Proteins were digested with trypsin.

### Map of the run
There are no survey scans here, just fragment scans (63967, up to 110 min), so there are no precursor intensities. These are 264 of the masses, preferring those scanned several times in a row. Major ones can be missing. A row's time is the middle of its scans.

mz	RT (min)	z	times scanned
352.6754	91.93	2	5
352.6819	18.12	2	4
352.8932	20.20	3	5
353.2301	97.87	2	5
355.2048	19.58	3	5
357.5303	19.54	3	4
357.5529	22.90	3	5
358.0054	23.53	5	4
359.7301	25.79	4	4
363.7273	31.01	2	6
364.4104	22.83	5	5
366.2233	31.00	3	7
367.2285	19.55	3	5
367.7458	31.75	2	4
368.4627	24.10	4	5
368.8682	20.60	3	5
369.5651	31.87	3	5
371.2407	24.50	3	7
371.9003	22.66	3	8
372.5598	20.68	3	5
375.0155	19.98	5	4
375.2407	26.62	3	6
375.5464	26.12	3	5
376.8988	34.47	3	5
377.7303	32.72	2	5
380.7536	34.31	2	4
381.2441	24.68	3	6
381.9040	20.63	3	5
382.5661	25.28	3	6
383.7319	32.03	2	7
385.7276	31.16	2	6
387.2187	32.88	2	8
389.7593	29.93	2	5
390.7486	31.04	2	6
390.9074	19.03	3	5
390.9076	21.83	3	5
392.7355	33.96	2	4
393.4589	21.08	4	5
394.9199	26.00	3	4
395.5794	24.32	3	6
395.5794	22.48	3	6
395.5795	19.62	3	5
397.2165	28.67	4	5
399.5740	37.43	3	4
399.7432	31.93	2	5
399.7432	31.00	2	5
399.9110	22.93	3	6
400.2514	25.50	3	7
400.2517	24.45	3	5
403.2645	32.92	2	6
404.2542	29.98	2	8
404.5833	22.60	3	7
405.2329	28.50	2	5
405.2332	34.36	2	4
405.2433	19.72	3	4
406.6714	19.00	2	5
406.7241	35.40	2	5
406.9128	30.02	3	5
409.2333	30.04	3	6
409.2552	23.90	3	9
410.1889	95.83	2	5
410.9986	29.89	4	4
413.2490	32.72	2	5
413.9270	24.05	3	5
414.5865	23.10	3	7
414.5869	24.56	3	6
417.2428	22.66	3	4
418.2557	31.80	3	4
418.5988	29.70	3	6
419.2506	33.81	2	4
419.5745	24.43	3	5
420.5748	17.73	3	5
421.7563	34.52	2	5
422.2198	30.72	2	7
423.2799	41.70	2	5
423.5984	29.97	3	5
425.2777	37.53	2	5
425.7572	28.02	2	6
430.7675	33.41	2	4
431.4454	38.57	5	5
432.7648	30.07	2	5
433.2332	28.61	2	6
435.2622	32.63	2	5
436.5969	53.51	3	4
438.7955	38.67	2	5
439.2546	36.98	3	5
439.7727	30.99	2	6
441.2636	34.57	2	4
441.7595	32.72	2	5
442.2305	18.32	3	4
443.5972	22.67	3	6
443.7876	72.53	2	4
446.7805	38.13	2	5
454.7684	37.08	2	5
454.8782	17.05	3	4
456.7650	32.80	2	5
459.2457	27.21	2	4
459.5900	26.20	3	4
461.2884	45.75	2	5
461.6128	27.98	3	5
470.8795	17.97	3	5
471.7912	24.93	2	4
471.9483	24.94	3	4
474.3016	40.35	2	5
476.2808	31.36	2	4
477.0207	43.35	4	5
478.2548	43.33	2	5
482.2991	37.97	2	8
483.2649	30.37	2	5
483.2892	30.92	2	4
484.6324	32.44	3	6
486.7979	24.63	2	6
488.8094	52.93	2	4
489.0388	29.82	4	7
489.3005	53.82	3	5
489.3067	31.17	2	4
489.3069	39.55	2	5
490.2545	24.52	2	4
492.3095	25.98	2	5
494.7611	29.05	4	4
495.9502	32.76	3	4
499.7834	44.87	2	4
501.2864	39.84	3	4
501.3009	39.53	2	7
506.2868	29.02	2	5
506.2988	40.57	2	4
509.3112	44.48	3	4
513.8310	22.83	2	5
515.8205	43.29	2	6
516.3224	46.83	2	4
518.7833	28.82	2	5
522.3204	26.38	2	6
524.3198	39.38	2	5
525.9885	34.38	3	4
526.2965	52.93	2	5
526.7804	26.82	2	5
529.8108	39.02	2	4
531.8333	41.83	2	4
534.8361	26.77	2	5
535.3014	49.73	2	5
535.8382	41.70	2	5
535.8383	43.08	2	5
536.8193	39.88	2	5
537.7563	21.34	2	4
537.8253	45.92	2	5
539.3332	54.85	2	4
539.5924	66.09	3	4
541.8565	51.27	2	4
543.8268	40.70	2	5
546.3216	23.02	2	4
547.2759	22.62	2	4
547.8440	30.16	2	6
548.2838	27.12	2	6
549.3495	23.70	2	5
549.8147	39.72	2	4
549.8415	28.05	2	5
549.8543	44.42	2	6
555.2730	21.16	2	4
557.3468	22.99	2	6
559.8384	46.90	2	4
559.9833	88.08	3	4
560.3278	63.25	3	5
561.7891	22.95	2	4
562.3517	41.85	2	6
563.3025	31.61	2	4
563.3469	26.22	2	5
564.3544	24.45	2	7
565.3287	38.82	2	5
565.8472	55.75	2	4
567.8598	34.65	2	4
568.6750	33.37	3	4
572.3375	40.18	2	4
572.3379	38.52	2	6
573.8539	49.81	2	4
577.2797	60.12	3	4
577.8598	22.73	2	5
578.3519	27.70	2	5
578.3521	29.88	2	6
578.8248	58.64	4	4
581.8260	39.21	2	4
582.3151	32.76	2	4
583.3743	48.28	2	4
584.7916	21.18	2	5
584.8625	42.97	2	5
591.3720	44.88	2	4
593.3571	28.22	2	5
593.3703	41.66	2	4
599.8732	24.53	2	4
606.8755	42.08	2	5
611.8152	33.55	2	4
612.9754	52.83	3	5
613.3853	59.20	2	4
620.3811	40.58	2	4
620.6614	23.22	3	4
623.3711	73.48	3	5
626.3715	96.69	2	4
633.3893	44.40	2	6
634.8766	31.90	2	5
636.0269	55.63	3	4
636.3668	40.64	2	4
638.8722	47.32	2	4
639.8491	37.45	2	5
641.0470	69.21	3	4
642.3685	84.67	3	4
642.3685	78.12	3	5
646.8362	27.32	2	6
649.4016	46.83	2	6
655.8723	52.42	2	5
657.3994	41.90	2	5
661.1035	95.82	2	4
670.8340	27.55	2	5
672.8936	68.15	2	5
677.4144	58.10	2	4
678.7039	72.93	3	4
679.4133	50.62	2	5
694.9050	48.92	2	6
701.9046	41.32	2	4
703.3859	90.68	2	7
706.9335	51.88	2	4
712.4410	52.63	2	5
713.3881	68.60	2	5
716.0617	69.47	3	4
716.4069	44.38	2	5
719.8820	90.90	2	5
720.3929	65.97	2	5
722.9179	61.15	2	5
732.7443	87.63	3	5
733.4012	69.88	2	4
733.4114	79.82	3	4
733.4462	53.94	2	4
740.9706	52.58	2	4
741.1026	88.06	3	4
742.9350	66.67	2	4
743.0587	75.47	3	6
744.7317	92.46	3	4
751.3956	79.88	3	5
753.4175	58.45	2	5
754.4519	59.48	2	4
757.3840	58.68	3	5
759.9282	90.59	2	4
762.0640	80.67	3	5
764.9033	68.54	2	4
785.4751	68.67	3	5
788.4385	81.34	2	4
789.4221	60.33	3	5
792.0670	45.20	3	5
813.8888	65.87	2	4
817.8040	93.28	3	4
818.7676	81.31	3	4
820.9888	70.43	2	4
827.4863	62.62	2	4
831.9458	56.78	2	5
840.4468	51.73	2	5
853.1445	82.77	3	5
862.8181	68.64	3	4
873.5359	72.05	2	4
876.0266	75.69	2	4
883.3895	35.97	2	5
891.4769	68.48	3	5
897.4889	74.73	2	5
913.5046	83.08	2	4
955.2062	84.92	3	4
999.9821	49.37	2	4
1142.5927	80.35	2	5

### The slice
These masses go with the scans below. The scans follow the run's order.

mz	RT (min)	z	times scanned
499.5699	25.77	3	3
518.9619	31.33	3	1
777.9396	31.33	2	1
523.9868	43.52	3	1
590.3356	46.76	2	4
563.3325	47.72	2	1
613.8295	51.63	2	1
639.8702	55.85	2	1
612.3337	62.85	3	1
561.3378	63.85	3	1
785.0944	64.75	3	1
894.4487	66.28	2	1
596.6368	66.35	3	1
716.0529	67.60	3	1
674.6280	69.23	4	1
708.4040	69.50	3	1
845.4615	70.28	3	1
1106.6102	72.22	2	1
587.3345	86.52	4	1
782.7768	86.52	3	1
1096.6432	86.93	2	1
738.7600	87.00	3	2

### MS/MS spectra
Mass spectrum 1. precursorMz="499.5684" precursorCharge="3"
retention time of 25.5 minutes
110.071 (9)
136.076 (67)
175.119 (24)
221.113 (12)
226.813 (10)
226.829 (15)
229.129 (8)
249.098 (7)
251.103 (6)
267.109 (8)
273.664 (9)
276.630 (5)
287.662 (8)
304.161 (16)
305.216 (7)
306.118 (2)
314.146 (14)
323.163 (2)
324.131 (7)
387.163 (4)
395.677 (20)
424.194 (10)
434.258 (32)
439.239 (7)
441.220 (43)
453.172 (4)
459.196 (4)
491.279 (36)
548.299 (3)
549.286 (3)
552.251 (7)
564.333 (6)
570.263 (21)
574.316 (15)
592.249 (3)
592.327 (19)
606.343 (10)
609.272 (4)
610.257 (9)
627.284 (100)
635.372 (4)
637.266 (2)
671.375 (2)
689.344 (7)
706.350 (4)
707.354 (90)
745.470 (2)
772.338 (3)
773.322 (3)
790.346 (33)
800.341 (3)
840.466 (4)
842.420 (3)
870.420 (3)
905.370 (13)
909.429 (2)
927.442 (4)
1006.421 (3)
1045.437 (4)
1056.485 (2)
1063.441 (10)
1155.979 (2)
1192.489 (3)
Candidate peptides:
1. (+304.21)-EGTDYGEHER | 99%
Marked peaks:
110.071 → Imm-H
136.076 → Imm-Y
175.119 → y1
221.113 → y3^2
249.098 → EH-H2O internal
267.109 → EH internal
276.630 → y4-H2O^2
304.161 → y2
305.216 → intact tag
306.118 → GEH-H2O internal
314.146 → y5^2
324.131 → GEH internal
387.163 → y6-NH3^2
395.677 → y6^2
424.194 → y3-NH3
434.258 → b1
441.220 → y3
453.172 → GEHE internal
491.279 → b2
552.251 → y4-H2O
564.333 → a3
570.263 → y4
574.316 → b3-H2O
592.327 → b3
609.272 → y5-H2O
610.257 → y5-NH3
627.284 → y5
689.344 → b4-H2O
707.354 → b4
772.338 → y6-H2O
773.322 → y6-NH3
790.346 → y6
842.420 → a5
870.420 → b5
905.370 → y7
909.429 → b6-H2O
927.442 → b6
1006.421 → y8
1045.437 → y9-H2O
1056.485 → b7
1063.441 → y9

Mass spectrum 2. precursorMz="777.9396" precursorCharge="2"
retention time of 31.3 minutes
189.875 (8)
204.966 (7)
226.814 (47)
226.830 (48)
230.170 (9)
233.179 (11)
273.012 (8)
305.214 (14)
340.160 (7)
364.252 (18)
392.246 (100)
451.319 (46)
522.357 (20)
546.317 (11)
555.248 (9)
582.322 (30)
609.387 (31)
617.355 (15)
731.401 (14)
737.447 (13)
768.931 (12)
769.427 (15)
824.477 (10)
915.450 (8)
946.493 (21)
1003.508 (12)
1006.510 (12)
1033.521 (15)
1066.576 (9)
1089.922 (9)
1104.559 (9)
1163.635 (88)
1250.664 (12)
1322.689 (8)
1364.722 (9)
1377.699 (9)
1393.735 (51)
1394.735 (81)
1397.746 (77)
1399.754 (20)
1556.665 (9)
Candidate peptides:
1. (+304.21)-SPGANSQSAK(+304.21) | 99%
Marked peaks:
305.214 → intact tag
340.160 → PGAN internal
364.252 → a1
392.246 → b1
451.319 → y1
522.357 → y2
546.317 → b3
555.248 → PGANSQ internal
582.322 → y9^2
609.387 → y3
617.355 → b4
731.401 → b5
737.447 → y4
768.931 → p-H2O^2
769.427 → p-NH3^2
824.477 → y5
946.493 → b7
1033.521 → b8
1066.576 → y8
1104.559 → b9
1163.635 → y9

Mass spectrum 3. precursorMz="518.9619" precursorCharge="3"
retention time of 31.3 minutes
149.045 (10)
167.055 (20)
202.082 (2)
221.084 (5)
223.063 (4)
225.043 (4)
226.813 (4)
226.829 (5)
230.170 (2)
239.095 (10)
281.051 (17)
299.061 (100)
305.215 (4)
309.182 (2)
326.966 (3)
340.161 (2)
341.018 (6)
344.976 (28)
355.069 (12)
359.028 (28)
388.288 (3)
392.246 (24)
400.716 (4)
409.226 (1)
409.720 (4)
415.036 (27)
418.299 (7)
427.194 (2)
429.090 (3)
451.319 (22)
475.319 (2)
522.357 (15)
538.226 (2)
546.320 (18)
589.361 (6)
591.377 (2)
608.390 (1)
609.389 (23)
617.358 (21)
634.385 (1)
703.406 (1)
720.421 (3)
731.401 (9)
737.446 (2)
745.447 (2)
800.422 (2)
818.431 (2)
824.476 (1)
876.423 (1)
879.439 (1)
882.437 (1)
The same neutral mass as scan 2, in a different charge state and at about the same time. The peaks in common include that scan's b3, b4, b5, y1, y2, y3, y4 and y5.
Candidate peptides:
1. (+304.21)-SPGANSQSAK(+304.21) | 99%
Marked peaks:
305.215 → intact tag
340.161 → PGAN internal
392.246 → b1
427.194 → PGANS internal
451.319 → y1
522.357 → y2
546.320 → b3
589.361 → a4
591.377 → y3-H2O
609.389 → y3
617.358 → b4
703.406 → a5
720.421 → y4-NH3
731.401 → b5
737.446 → y4
800.422 → b6-H2O
818.431 → b6
824.476 → y5

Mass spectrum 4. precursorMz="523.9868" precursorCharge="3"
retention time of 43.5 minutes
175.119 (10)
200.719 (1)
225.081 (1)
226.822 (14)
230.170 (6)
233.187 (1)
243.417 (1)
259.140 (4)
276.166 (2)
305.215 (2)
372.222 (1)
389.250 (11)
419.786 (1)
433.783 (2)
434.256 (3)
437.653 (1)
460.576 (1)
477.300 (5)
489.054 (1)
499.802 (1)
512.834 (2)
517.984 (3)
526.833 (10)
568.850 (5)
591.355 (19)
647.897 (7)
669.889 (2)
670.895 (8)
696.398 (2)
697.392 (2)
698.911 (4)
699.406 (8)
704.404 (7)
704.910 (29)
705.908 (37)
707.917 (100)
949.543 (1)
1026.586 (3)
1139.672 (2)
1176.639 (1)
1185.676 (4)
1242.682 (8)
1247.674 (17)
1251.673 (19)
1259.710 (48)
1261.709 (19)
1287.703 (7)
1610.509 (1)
Candidate peptides:
1. (+304.21)-EK(+304.21)SVELTR | 99%
Marked peaks:
175.119 → y1
259.140 → y2-NH3
276.166 → y2
305.215 → intact tag
372.222 → y3-NH3
389.250 → y3
433.783 → b2^2
434.256 → b1
477.300 → b3^2
517.984 → p-H2O^3
526.833 → b4^2
568.850 → y7^2
591.355 → b5^2
647.897 → b6^2

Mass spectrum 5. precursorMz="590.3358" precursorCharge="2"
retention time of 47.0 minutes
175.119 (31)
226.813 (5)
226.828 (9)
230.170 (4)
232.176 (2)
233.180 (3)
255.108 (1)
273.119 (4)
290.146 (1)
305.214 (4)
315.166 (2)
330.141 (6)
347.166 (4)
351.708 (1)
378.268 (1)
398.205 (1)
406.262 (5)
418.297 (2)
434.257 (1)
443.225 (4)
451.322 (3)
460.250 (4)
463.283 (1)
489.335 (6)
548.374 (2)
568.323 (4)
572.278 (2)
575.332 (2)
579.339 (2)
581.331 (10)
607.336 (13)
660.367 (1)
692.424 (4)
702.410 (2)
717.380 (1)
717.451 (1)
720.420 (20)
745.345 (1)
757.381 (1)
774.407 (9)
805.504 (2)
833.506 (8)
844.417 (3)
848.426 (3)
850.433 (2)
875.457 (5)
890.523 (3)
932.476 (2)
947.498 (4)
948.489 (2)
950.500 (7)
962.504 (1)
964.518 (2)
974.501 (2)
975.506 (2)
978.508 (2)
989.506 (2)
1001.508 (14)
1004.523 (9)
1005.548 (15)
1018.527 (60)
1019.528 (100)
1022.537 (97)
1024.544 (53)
Candidate peptides:
1. (+304.21)-TGGSLLGDR | 99%
Marked peaks:
175.119 → y1
273.119 → y2-NH3
290.146 → y2
305.214 → intact tag
315.166 → GGSL internal
330.141 → y3-NH3
347.166 → y3
378.268 → a1
406.262 → b1
443.225 → y4-NH3
460.250 → y4
463.283 → b2
579.339 → a4
581.331 → p-H2O^2
607.336 → b4
660.367 → y6
692.424 → a5
702.410 → b5-H2O
720.420 → b5
757.381 → y8-NH3
774.407 → y8
805.504 → a6
833.506 → b6
890.523 → b7
1005.548 → b8

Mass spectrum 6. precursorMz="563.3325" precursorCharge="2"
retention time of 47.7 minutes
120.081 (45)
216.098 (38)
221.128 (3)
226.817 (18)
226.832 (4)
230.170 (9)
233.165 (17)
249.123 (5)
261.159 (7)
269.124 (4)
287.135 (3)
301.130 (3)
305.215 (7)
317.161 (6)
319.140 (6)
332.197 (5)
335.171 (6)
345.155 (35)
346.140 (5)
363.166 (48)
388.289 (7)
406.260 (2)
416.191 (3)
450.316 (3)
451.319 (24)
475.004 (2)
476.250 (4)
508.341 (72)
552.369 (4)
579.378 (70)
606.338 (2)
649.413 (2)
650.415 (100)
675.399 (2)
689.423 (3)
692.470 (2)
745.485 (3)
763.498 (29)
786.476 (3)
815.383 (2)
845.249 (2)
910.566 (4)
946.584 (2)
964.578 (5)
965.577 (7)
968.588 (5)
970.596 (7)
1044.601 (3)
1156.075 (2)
Candidate peptides:
1. NTFIAAGK(+304.21) | 99%
Marked peaks:
120.081 → Imm-F
216.098 → b2
221.128 → TF-CO internal
233.165 → FI-CO internal
249.123 → TF internal
261.159 → FI internal
305.215 → intact tag
332.197 → FIA internal
335.171 → a3
345.155 → b3-H2O
346.140 → b3-NH3
363.166 → b3
451.319 → y1
476.250 → b4
508.341 → y2
579.378 → y3
650.415 → y4
763.498 → y5
910.566 → y6

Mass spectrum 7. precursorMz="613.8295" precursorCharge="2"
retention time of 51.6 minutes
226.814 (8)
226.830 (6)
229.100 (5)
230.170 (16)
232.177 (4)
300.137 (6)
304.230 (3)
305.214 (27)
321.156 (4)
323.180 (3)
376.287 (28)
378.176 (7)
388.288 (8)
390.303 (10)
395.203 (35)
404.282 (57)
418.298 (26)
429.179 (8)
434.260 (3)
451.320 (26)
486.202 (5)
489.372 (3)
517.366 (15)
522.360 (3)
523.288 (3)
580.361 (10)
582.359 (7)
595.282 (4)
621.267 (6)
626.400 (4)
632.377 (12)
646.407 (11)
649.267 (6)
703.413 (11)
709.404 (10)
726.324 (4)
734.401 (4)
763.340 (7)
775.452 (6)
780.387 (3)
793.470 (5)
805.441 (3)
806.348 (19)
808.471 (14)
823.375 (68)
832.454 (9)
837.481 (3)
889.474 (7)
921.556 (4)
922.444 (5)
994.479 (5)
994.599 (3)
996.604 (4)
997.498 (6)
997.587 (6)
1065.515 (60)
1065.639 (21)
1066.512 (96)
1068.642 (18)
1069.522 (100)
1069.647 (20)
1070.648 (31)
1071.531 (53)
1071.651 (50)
Candidate peptides:
1. (+304.21)-VPMAEGYR | 99%
Marked peaks:
300.137 → PMA internal
305.214 → intact tag
321.156 → y2-NH3
376.287 → a1
378.176 → y3-NH3
395.203 → y3
404.282 → b1
429.179 → PMAE internal
486.202 → PMAEG internal
595.282 → y5
632.377 → b3
649.267 → PMAEGY internal
703.413 → b4
726.324 → y6
806.348 → y7-NH3
823.375 → y7
832.454 → b5
889.474 → b6

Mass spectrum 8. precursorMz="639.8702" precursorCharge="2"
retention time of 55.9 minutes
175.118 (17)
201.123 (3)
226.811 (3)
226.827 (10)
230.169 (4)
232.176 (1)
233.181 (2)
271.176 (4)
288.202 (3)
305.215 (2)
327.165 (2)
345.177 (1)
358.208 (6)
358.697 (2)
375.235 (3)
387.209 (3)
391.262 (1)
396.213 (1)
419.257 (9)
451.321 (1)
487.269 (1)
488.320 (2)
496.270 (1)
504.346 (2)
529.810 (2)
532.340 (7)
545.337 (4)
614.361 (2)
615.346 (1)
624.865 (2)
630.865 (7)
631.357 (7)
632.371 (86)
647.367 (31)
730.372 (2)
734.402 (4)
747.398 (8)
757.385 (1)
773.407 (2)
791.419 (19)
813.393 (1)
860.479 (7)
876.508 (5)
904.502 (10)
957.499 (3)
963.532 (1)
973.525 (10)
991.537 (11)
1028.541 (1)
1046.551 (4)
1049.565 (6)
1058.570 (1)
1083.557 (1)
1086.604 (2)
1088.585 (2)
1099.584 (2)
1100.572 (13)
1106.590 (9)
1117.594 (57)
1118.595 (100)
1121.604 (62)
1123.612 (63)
Candidate peptides:
1. (+304.21)-NIDSGLSIR | 99%
Marked peaks:
175.118 → y1
201.123 → LS internal
271.176 → y2-NH3
288.202 → y2
305.215 → intact tag
345.177 → SGLS internal
358.208 → y3-NH3
375.235 → y3
391.262 → a1
419.257 → b1
488.320 → y4
504.346 → a2
532.340 → b2
545.337 → y5
614.361 → y6-H2O
615.346 → y6-NH3
630.865 → p-H2O^2
631.357 → p-NH3^2
632.371 → y6
647.367 → b3
730.372 → y7-NH3
734.402 → b4
747.398 → y7
773.407 → b5-H2O
791.419 → b5
860.479 → y8
876.508 → a6
904.502 → b6
973.525 → b7-H2O
991.537 → b7
1086.604 → b8-H2O

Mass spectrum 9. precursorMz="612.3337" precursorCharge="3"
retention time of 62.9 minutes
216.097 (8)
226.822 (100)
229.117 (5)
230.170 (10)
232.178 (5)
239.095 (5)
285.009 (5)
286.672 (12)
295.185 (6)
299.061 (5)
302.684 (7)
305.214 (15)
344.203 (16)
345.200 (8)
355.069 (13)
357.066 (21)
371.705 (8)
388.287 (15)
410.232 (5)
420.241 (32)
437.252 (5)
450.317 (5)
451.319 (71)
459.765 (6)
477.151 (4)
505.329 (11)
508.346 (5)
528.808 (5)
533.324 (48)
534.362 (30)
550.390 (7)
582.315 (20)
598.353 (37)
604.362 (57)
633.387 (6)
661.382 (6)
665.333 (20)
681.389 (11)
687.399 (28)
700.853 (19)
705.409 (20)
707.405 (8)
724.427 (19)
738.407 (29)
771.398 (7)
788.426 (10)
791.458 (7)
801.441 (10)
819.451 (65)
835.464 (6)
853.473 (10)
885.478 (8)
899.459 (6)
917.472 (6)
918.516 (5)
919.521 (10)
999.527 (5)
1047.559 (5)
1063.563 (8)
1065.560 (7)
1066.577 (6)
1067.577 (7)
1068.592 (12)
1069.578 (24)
Candidate peptides: not identified

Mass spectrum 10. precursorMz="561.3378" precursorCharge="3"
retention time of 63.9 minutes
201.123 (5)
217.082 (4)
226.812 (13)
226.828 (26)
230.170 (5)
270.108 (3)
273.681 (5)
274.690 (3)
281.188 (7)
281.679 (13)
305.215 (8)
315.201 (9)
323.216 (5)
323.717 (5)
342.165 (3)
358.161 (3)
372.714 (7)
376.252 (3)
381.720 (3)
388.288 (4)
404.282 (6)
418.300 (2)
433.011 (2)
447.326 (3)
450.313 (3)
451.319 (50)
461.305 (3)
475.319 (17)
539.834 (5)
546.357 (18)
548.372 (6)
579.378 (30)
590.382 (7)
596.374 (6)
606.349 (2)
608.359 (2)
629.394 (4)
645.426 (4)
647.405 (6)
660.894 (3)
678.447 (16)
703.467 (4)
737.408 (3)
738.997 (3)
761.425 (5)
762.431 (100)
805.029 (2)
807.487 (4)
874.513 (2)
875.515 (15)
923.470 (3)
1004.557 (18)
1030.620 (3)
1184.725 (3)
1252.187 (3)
Candidate peptides:
1. (+304.21)-GLATDIEVQK(+304.21) | 99%
Marked peaks:
217.082 → TD internal
281.679 → y2-NH3^2
305.215 → intact tag
358.161 → DIE internal
447.326 → a2
451.319 → y1
475.319 → b2
546.357 → b3
579.378 → y2
629.394 → b4-H2O
647.405 → b4
660.894 → y9^2
678.447 → y3
762.431 → b5
807.487 → y4
875.515 → b6
1004.557 → b7

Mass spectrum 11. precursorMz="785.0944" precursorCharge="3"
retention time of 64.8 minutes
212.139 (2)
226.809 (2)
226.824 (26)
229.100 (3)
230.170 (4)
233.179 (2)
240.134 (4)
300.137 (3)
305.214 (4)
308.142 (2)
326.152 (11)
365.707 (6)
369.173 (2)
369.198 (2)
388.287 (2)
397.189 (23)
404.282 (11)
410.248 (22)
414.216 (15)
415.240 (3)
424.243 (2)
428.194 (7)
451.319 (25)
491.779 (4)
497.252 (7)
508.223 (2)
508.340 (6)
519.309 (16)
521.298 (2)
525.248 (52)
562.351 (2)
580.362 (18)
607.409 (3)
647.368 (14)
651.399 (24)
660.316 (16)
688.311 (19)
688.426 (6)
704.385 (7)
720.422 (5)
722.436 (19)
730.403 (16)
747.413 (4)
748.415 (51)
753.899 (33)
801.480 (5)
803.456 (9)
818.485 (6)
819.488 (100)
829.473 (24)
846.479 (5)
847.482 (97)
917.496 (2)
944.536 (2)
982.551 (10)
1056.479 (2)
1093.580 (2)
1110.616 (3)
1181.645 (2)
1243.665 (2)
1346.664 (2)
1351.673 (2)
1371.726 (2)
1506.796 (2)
Candidate peptides:
1. (+304.21)-VDQTVPPMAQYPAAEK(+304.21) | 99%
Marked peaks:
229.100 → PM internal
240.134 → PAA internal
300.137 → PMA internal
305.214 → intact tag
326.152 → PPM internal
369.173 → PAAE internal
397.189 → PPMA internal
404.282 → b1
410.248 → y5^2
428.194 → PMAQ internal
451.319 → y1
491.779 → y6^2
519.309 → b2
525.248 → PPMAQ internal
562.351 → y2-H2O
580.362 → y2
647.368 → b3
651.399 → y3
688.311 → PPMAQY internal
720.422 → a4
722.436 → y4
730.403 → b4-H2O
748.415 → b4
753.899 → y11^2
801.480 → y5-H2O
819.488 → y5
829.473 → b5-H2O
847.482 → b5
944.536 → b6
982.551 → y6
1093.580 → y7-NH3
1110.616 → y7
1181.645 → y8
1243.665 → b9
1371.726 → b10
1506.796 → y11

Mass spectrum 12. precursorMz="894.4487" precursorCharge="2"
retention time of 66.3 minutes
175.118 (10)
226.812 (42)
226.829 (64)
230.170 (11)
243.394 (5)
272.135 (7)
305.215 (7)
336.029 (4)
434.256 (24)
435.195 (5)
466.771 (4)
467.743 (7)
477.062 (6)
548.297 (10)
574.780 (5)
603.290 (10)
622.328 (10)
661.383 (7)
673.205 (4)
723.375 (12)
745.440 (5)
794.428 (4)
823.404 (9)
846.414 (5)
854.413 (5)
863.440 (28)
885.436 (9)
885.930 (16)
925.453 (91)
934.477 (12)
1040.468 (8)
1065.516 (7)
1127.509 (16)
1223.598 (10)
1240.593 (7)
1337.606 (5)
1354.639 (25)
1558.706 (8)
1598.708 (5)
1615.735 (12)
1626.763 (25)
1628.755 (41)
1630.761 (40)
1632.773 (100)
Candidate peptides:
1. (+304.21)-ENISDAMTGLYNR | 99%
Marked peaks:
175.118 → y1
272.135 → y2-NH3
305.215 → intact tag
434.256 → b1
435.195 → y3-NH3
548.297 → b2
622.328 → y5
661.383 → b3
723.375 → y6
846.414 → b5-NH3
854.413 → y7
863.440 → b5
885.436 → p-H2O^2
885.930 → p-NH3^2
925.453 → y8
934.477 → b6
1065.516 → b7
1127.509 → y10
1240.593 → y11
1337.606 → y12-NH3
1354.639 → y12

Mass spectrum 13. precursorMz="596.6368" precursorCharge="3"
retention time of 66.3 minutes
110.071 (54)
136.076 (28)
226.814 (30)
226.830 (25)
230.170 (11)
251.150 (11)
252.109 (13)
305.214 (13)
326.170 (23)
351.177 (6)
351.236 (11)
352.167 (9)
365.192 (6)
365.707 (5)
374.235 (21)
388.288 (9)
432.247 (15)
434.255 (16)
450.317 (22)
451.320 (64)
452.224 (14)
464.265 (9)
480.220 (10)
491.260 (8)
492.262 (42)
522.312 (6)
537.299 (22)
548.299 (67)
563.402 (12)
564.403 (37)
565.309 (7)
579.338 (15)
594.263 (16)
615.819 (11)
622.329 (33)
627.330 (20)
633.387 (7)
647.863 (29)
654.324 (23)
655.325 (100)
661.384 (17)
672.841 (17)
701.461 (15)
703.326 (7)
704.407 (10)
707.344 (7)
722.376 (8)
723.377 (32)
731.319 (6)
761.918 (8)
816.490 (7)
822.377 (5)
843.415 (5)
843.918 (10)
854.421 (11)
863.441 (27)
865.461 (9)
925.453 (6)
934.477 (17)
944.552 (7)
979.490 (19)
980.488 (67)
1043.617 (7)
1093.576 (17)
Same neutral mass as scan 12, at another charge and at about the same time. The peaks in common include that scan's b2, b3, b5, b6, y5, y6, y7 and y8.
Candidate peptides:
1. (+304.21)-ENISDAMTGLYNR | 99%
Marked peaks:
136.076 → Imm-Y
305.214 → intact tag
434.255 → b1
452.224 → y3
548.299 → b2
565.309 → y4
622.329 → y5
633.387 → a3
661.384 → b3
723.377 → y6
854.421 → y7
863.441 → b5
925.453 → y8
934.477 → b6

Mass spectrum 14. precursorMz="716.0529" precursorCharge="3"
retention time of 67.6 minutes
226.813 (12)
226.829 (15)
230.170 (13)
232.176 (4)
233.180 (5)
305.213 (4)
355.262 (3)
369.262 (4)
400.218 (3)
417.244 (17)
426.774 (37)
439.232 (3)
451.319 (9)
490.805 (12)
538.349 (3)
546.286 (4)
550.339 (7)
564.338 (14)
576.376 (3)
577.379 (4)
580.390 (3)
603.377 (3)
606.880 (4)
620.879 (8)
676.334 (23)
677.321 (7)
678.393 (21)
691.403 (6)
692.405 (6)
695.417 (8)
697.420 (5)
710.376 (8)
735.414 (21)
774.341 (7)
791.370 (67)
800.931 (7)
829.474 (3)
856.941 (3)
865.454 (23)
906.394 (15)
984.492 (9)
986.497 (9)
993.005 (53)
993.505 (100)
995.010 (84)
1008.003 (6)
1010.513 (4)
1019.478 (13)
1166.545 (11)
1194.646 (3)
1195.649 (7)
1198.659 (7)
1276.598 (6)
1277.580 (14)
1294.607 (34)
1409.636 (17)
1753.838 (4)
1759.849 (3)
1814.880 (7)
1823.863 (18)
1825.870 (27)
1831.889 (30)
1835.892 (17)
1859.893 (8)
Candidate peptides:
1. (+304.21)-K(+304.21)DQFLDNMELER | 99%
Marked peaks:
305.213 → intact tag
369.262 → b1^2
400.218 → y3-NH3
417.244 → y3
426.774 → b2^2
490.805 → b3^2
546.286 → y4
564.338 → b4^2
620.879 → b5^2
677.321 → y5
678.393 → b6^2
710.376 → p-NH3^3
735.414 → b7^2
774.341 → y6-NH3
791.370 → y6
800.931 → b8^2
856.941 → b9-NH3^2
865.454 → b9^2
906.394 → y7
1019.478 → y8
1166.545 → y9
1276.598 → y10-H2O
1277.580 → y10-NH3
1294.607 → y10
1409.636 → y11

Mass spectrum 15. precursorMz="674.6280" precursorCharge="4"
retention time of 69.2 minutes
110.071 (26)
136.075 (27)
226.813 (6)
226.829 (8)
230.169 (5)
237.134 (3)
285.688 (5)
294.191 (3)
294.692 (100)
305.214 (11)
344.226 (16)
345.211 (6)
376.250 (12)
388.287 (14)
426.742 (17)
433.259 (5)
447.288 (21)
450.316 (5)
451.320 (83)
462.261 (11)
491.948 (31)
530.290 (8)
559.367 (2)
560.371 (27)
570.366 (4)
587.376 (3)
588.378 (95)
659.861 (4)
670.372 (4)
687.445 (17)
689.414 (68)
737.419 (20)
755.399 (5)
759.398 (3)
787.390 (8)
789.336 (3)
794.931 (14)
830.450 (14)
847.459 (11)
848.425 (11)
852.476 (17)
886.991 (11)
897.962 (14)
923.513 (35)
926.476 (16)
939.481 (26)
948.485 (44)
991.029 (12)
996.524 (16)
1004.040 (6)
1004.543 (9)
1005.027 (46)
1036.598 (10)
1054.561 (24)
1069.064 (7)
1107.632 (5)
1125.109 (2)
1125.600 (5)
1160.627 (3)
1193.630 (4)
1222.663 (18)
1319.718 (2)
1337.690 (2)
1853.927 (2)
Candidate peptides:
1. (+304.21)-AAIEYAIAN(+0.98)DRDSVTLVHK(+304.21) | 99%
Marked peaks:
110.071 → Imm-H
136.075 → Imm-Y
237.134 → VH internal
294.692 → y2^2
305.214 → intact tag
344.226 → y3^2
376.250 → b1
447.288 → b2
451.320 → y1
491.948 → y10^3
530.290 → y11^3
560.371 → b3
570.366 → y2-H2O
588.378 → y2
670.372 → p-NH3^4
687.445 → y3
689.414 → b4
737.419 → y10^2
794.931 → y11^2
830.450 → y12^2
848.425 → b13^2
852.476 → b5
886.991 → y13^2
897.962 → b14^2
923.513 → b6
939.481 → b15-H2O^2
948.485 → b15^2
1004.040 → y15^2
1004.543 → y15^2 13C
1005.027 → b16^2
1036.598 → b7
1054.561 → b17^2
1107.632 → b8
1125.109 → y17^2
1125.600 → y17^2 13C
1160.627 → y18^2
1222.663 → b9
1337.690 → b10

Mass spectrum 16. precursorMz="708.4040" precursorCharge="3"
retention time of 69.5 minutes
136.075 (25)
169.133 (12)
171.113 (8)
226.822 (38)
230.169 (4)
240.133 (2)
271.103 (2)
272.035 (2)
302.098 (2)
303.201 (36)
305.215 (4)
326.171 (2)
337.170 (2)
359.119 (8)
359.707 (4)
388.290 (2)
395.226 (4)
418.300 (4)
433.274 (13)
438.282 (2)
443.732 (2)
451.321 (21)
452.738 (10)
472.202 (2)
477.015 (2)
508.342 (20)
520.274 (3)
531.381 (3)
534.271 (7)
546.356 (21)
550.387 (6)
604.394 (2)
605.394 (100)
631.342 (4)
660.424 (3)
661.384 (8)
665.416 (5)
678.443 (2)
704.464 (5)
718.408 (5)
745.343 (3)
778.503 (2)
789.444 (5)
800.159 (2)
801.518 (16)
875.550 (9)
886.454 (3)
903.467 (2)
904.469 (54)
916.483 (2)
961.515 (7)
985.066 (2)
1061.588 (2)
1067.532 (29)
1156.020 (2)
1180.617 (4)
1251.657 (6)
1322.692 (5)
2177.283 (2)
Candidate peptides:
1. (+304.21)-QIN(+0.98)GADYLAAPVPGK(+304.21) | 99%
Marked peaks:
136.075 → Imm-Y
240.133 → AAP internal
303.201 → y3^2
305.215 → intact tag
359.119 → N(+0.98)GAD internal
433.274 → b1
451.321 → y1
508.342 → y2
546.356 → b2
605.394 → y3
661.384 → b3
704.464 → y4
718.408 → b4
789.444 → b5
801.518 → y5
886.454 → b6-H2O
904.469 → b6
1067.532 → b7
1180.617 → b8
1251.657 → b9
1322.692 → b10

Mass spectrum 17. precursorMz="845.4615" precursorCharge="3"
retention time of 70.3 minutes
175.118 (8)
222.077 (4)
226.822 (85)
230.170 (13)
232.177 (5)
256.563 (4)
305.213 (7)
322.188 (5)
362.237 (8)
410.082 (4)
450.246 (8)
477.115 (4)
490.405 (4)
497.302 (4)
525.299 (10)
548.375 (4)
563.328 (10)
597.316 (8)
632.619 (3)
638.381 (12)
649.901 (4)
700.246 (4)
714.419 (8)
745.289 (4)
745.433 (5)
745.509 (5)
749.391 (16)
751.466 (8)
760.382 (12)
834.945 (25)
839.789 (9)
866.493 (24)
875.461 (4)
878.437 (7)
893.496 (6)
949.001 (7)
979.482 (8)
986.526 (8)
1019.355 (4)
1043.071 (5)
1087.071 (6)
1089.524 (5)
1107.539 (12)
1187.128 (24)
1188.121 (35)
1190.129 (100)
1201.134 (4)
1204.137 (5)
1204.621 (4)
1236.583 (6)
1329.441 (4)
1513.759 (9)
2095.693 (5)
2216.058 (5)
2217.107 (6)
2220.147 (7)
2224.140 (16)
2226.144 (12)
Candidate peptides:
1. (+304.21)-GYILDK(+304.21)EQTEGELQFR | 99%
Marked peaks:
175.118 → y1
305.213 → intact tag
322.188 → y2
362.237 → b1
450.246 → y3
497.302 → a2
525.299 → b2
563.328 → y4
638.381 → b3
649.901 → b6^2
714.419 → b7^2
749.391 → y6
751.466 → b4
834.945 → y11^2
839.789 → p-NH3^3
866.493 → b5
878.437 → y7
893.496 → b10^2
949.001 → y13^2
979.482 → y8
986.526 → b12^2
1043.071 → b13^2
1087.071 → y15^2
1089.524 → y9-H2O
1107.539 → y9
1236.583 → y10

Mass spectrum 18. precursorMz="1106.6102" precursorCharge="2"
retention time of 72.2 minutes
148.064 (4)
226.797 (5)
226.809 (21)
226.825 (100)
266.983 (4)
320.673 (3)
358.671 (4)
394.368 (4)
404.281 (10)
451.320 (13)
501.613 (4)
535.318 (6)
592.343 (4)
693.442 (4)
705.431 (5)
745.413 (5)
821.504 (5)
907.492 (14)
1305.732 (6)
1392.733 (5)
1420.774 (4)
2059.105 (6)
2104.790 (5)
Candidate peptides:
1. (+304.21)-VMGLSN(+0.98)GQAEVQELK(+304.21) | 90%
Marked peaks:
404.281 → b1
451.320 → y1
535.318 → b2
592.343 → b3
693.442 → y3
705.431 → b4
821.504 → y4
907.492 → b6
1305.732 → y9
1420.774 → y10

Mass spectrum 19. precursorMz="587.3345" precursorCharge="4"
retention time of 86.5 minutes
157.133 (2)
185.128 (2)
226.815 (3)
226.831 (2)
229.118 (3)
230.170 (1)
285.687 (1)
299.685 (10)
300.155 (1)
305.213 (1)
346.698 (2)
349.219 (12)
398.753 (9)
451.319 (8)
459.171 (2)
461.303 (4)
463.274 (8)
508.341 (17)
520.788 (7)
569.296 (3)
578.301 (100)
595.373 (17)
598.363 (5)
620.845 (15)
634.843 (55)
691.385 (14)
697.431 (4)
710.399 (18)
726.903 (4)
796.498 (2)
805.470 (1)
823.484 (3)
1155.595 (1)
Candidate peptides:
1. (+304.21)-GVHVVEDDLLAALDSGK(+304.21) | 99%
Marked peaks:
157.133 → LA-CO internal
185.128 → LA internal
229.118 → VE internal
299.685 → b3^2
300.155 → ALD internal
305.213 → intact tag
346.698 → y4-H2O^2
349.219 → b4^2
398.753 → b5^2
451.319 → y1
459.171 → VEDD internal
461.303 → b2
463.274 → b6^2
508.341 → y2
520.788 → b7^2
569.296 → b8-H2O^2
578.301 → b8^2
595.373 → y3
598.363 → b3
634.843 → b9^2
691.385 → b10^2
697.431 → b4
710.399 → y4
726.903 → b11^2
796.498 → b5
805.470 → y5-H2O
823.484 → y5
1155.595 → b8

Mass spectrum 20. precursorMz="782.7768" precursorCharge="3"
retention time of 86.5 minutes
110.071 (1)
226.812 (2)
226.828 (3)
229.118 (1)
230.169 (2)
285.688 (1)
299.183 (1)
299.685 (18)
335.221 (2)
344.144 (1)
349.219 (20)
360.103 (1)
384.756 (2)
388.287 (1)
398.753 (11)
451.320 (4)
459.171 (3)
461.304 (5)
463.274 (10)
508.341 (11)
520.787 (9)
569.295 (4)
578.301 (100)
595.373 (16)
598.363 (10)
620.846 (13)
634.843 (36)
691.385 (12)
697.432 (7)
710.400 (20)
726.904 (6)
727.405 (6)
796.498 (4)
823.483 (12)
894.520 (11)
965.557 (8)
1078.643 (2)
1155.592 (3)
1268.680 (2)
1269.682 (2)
The same neutral mass as scan 19, in a different charge state and at about the same time. Recurring here: scan 19's b9^2, b10^2, b11^2, y1, y2, y3, y4 and y5.
Candidate peptides:
1. (+304.21)-GVHVVEDDLLAALDSGK(+304.21) | 99%
Marked peaks:
110.071 → Imm-H
229.118 → VE internal
299.685 → b3^2
344.144 → VED internal
349.219 → b4^2
360.103 → EDD internal
398.753 → b5^2
451.320 → y1
459.171 → VEDD internal
461.304 → b2
463.274 → b6^2
508.341 → y2
520.787 → b7^2
569.295 → b8-H2O^2
578.301 → b8^2
595.373 → y3
598.363 → b3
634.843 → b9^2
691.385 → b10^2
697.432 → b4
710.400 → y4
726.904 → b11^2
727.405 → b11^2 13C
796.498 → b5
823.483 → y5
894.520 → y6
965.557 → y7
1078.643 → y8
1155.592 → b8
1268.680 → b9
1269.682 → b9 13C

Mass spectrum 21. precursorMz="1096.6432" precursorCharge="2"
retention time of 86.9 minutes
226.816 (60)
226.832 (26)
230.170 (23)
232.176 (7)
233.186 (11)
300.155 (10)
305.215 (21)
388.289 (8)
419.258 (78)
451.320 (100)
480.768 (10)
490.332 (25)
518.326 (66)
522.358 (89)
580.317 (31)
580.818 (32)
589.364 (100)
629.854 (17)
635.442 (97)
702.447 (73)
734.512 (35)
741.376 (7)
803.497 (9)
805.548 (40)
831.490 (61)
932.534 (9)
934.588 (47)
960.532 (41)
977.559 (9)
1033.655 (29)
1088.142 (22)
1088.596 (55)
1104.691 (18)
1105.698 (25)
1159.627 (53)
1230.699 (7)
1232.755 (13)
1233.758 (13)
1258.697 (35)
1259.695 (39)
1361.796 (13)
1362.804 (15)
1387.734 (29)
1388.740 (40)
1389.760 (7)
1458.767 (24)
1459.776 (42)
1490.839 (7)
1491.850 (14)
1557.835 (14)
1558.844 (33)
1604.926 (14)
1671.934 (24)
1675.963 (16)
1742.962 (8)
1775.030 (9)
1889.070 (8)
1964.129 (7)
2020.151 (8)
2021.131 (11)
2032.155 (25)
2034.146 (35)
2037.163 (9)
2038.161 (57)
Candidate peptides:
1. (+304.21)-NVALEEQAVEAVLAK(+304.21) | 99%
Marked peaks:
300.155 → AVE internal
305.215 → intact tag
419.258 → b1
451.320 → y1
490.332 → a2
518.326 → b2
522.358 → y2
589.364 → b3
635.442 → y3
702.447 → b4
734.512 → y4
803.497 → a5
805.548 → y5
831.490 → b5
932.534 → a6
934.588 → y6
960.532 → b6
1033.655 → y7
1088.596 → b7
1104.691 → y8
1105.698 → y8 13C
1159.627 → b8
1230.699 → a9
1232.755 → y9
1233.758 → y9 13C
1258.697 → b9
1259.695 → b9 13C
1361.796 → y10
1362.804 → y10 13C
1387.734 → b10
1388.740 → b10 13C
1458.767 → b11
1490.839 → y11
1557.835 → b12

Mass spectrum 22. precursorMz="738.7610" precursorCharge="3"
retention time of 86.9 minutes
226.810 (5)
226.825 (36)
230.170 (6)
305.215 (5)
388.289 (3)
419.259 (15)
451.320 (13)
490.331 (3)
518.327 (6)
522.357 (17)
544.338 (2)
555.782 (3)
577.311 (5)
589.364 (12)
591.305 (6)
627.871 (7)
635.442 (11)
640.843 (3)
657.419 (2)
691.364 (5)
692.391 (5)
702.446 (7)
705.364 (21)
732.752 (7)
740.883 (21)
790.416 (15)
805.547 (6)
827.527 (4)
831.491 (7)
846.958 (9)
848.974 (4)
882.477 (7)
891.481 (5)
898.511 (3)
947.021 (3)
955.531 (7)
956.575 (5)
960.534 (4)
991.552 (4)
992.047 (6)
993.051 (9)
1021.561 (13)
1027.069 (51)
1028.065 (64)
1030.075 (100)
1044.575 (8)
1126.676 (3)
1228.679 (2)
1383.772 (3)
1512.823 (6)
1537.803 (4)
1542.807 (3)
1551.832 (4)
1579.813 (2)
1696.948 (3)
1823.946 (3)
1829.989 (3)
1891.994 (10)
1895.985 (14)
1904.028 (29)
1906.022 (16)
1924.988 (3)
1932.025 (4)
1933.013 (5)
Compared with scan 21, the neutral mass is about 21.99 Da heavier. Shared peaks include scan 21's b3, b4, b5, b6, y1, y2, y3 and y5. Shifted by that mass: that scan's b12 to 1579.813, y6 to 956.575, y8 to 1126.676, y10 to 1383.772, y11 to 1512.823.
Candidate peptides:
1. (+304.21)-NVALEEQAVEAVLAK(+304.21) with a sodium ion in place of a proton (+21.982 Da); the site is not settled | 90%
Marked peaks:
305.215 → intact tag
419.259 → b1
451.320 → y1
490.331 → a2
518.327 → b2
522.357 → y2
589.364 → b3
627.871 → y9^2
635.442 → y3
692.391 → y10^2
702.446 → b4
732.752 → p-H2O^3
805.547 → y5
831.491 → b5
848.974 → y13^2
898.511 → y14^2
956.575 → y6
960.534 → b6
1126.676 → y8
1383.772 → y10
1512.823 → y11
1551.832 → a12
1579.813 → b12
1696.948 → y13

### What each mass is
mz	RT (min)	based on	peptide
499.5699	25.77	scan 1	(+304.21)-EGTDYGEHER
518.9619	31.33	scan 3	(+304.21)-SPGANSQSAK(+304.21)
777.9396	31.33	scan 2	(+304.21)-SPGANSQSAK(+304.21)
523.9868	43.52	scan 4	(+304.21)-EK(+304.21)SVELTR
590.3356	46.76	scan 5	(+304.21)-TGGSLLGDR
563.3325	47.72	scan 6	NTFIAAGK(+304.21)
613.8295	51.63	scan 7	(+304.21)-VPMAEGYR
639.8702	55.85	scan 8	(+304.21)-NIDSGLSIR
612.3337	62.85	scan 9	no label
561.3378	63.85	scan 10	(+304.21)-GLATDIEVQK(+304.21)
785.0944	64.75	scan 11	(+304.21)-VDQTVPPMAQYPAAEK(+304.21)
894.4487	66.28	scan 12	(+304.21)-ENISDAMTGLYNR
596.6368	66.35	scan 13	(+304.21)-ENISDAMTGLYNR
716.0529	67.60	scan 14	(+304.21)-K(+304.21)DQFLDNMELER
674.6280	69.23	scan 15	(+304.21)-AAIEYAIAN(+0.98)DRDSVTLVHK(+304.21)
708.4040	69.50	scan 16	(+304.21)-QIN(+0.98)GADYLAAPVPGK(+304.21)
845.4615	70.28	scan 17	(+304.21)-GYILDK(+304.21)EQTEGELQFR
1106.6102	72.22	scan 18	(+304.21)-VMGLSN(+0.98)GQAEVQELK(+304.21)
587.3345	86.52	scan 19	(+304.21)-GVHVVEDDLLAALDSGK(+304.21)
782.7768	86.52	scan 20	(+304.21)-GVHVVEDDLLAALDSGK(+304.21)
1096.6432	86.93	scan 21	(+304.21)-NVALEEQAVEAVLAK(+304.21)
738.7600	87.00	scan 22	(+304.21)-NVALEEQAVEAVLAK(+304.21) with a sodium ion in place of a proton (+21.982 Da) (unlocalised)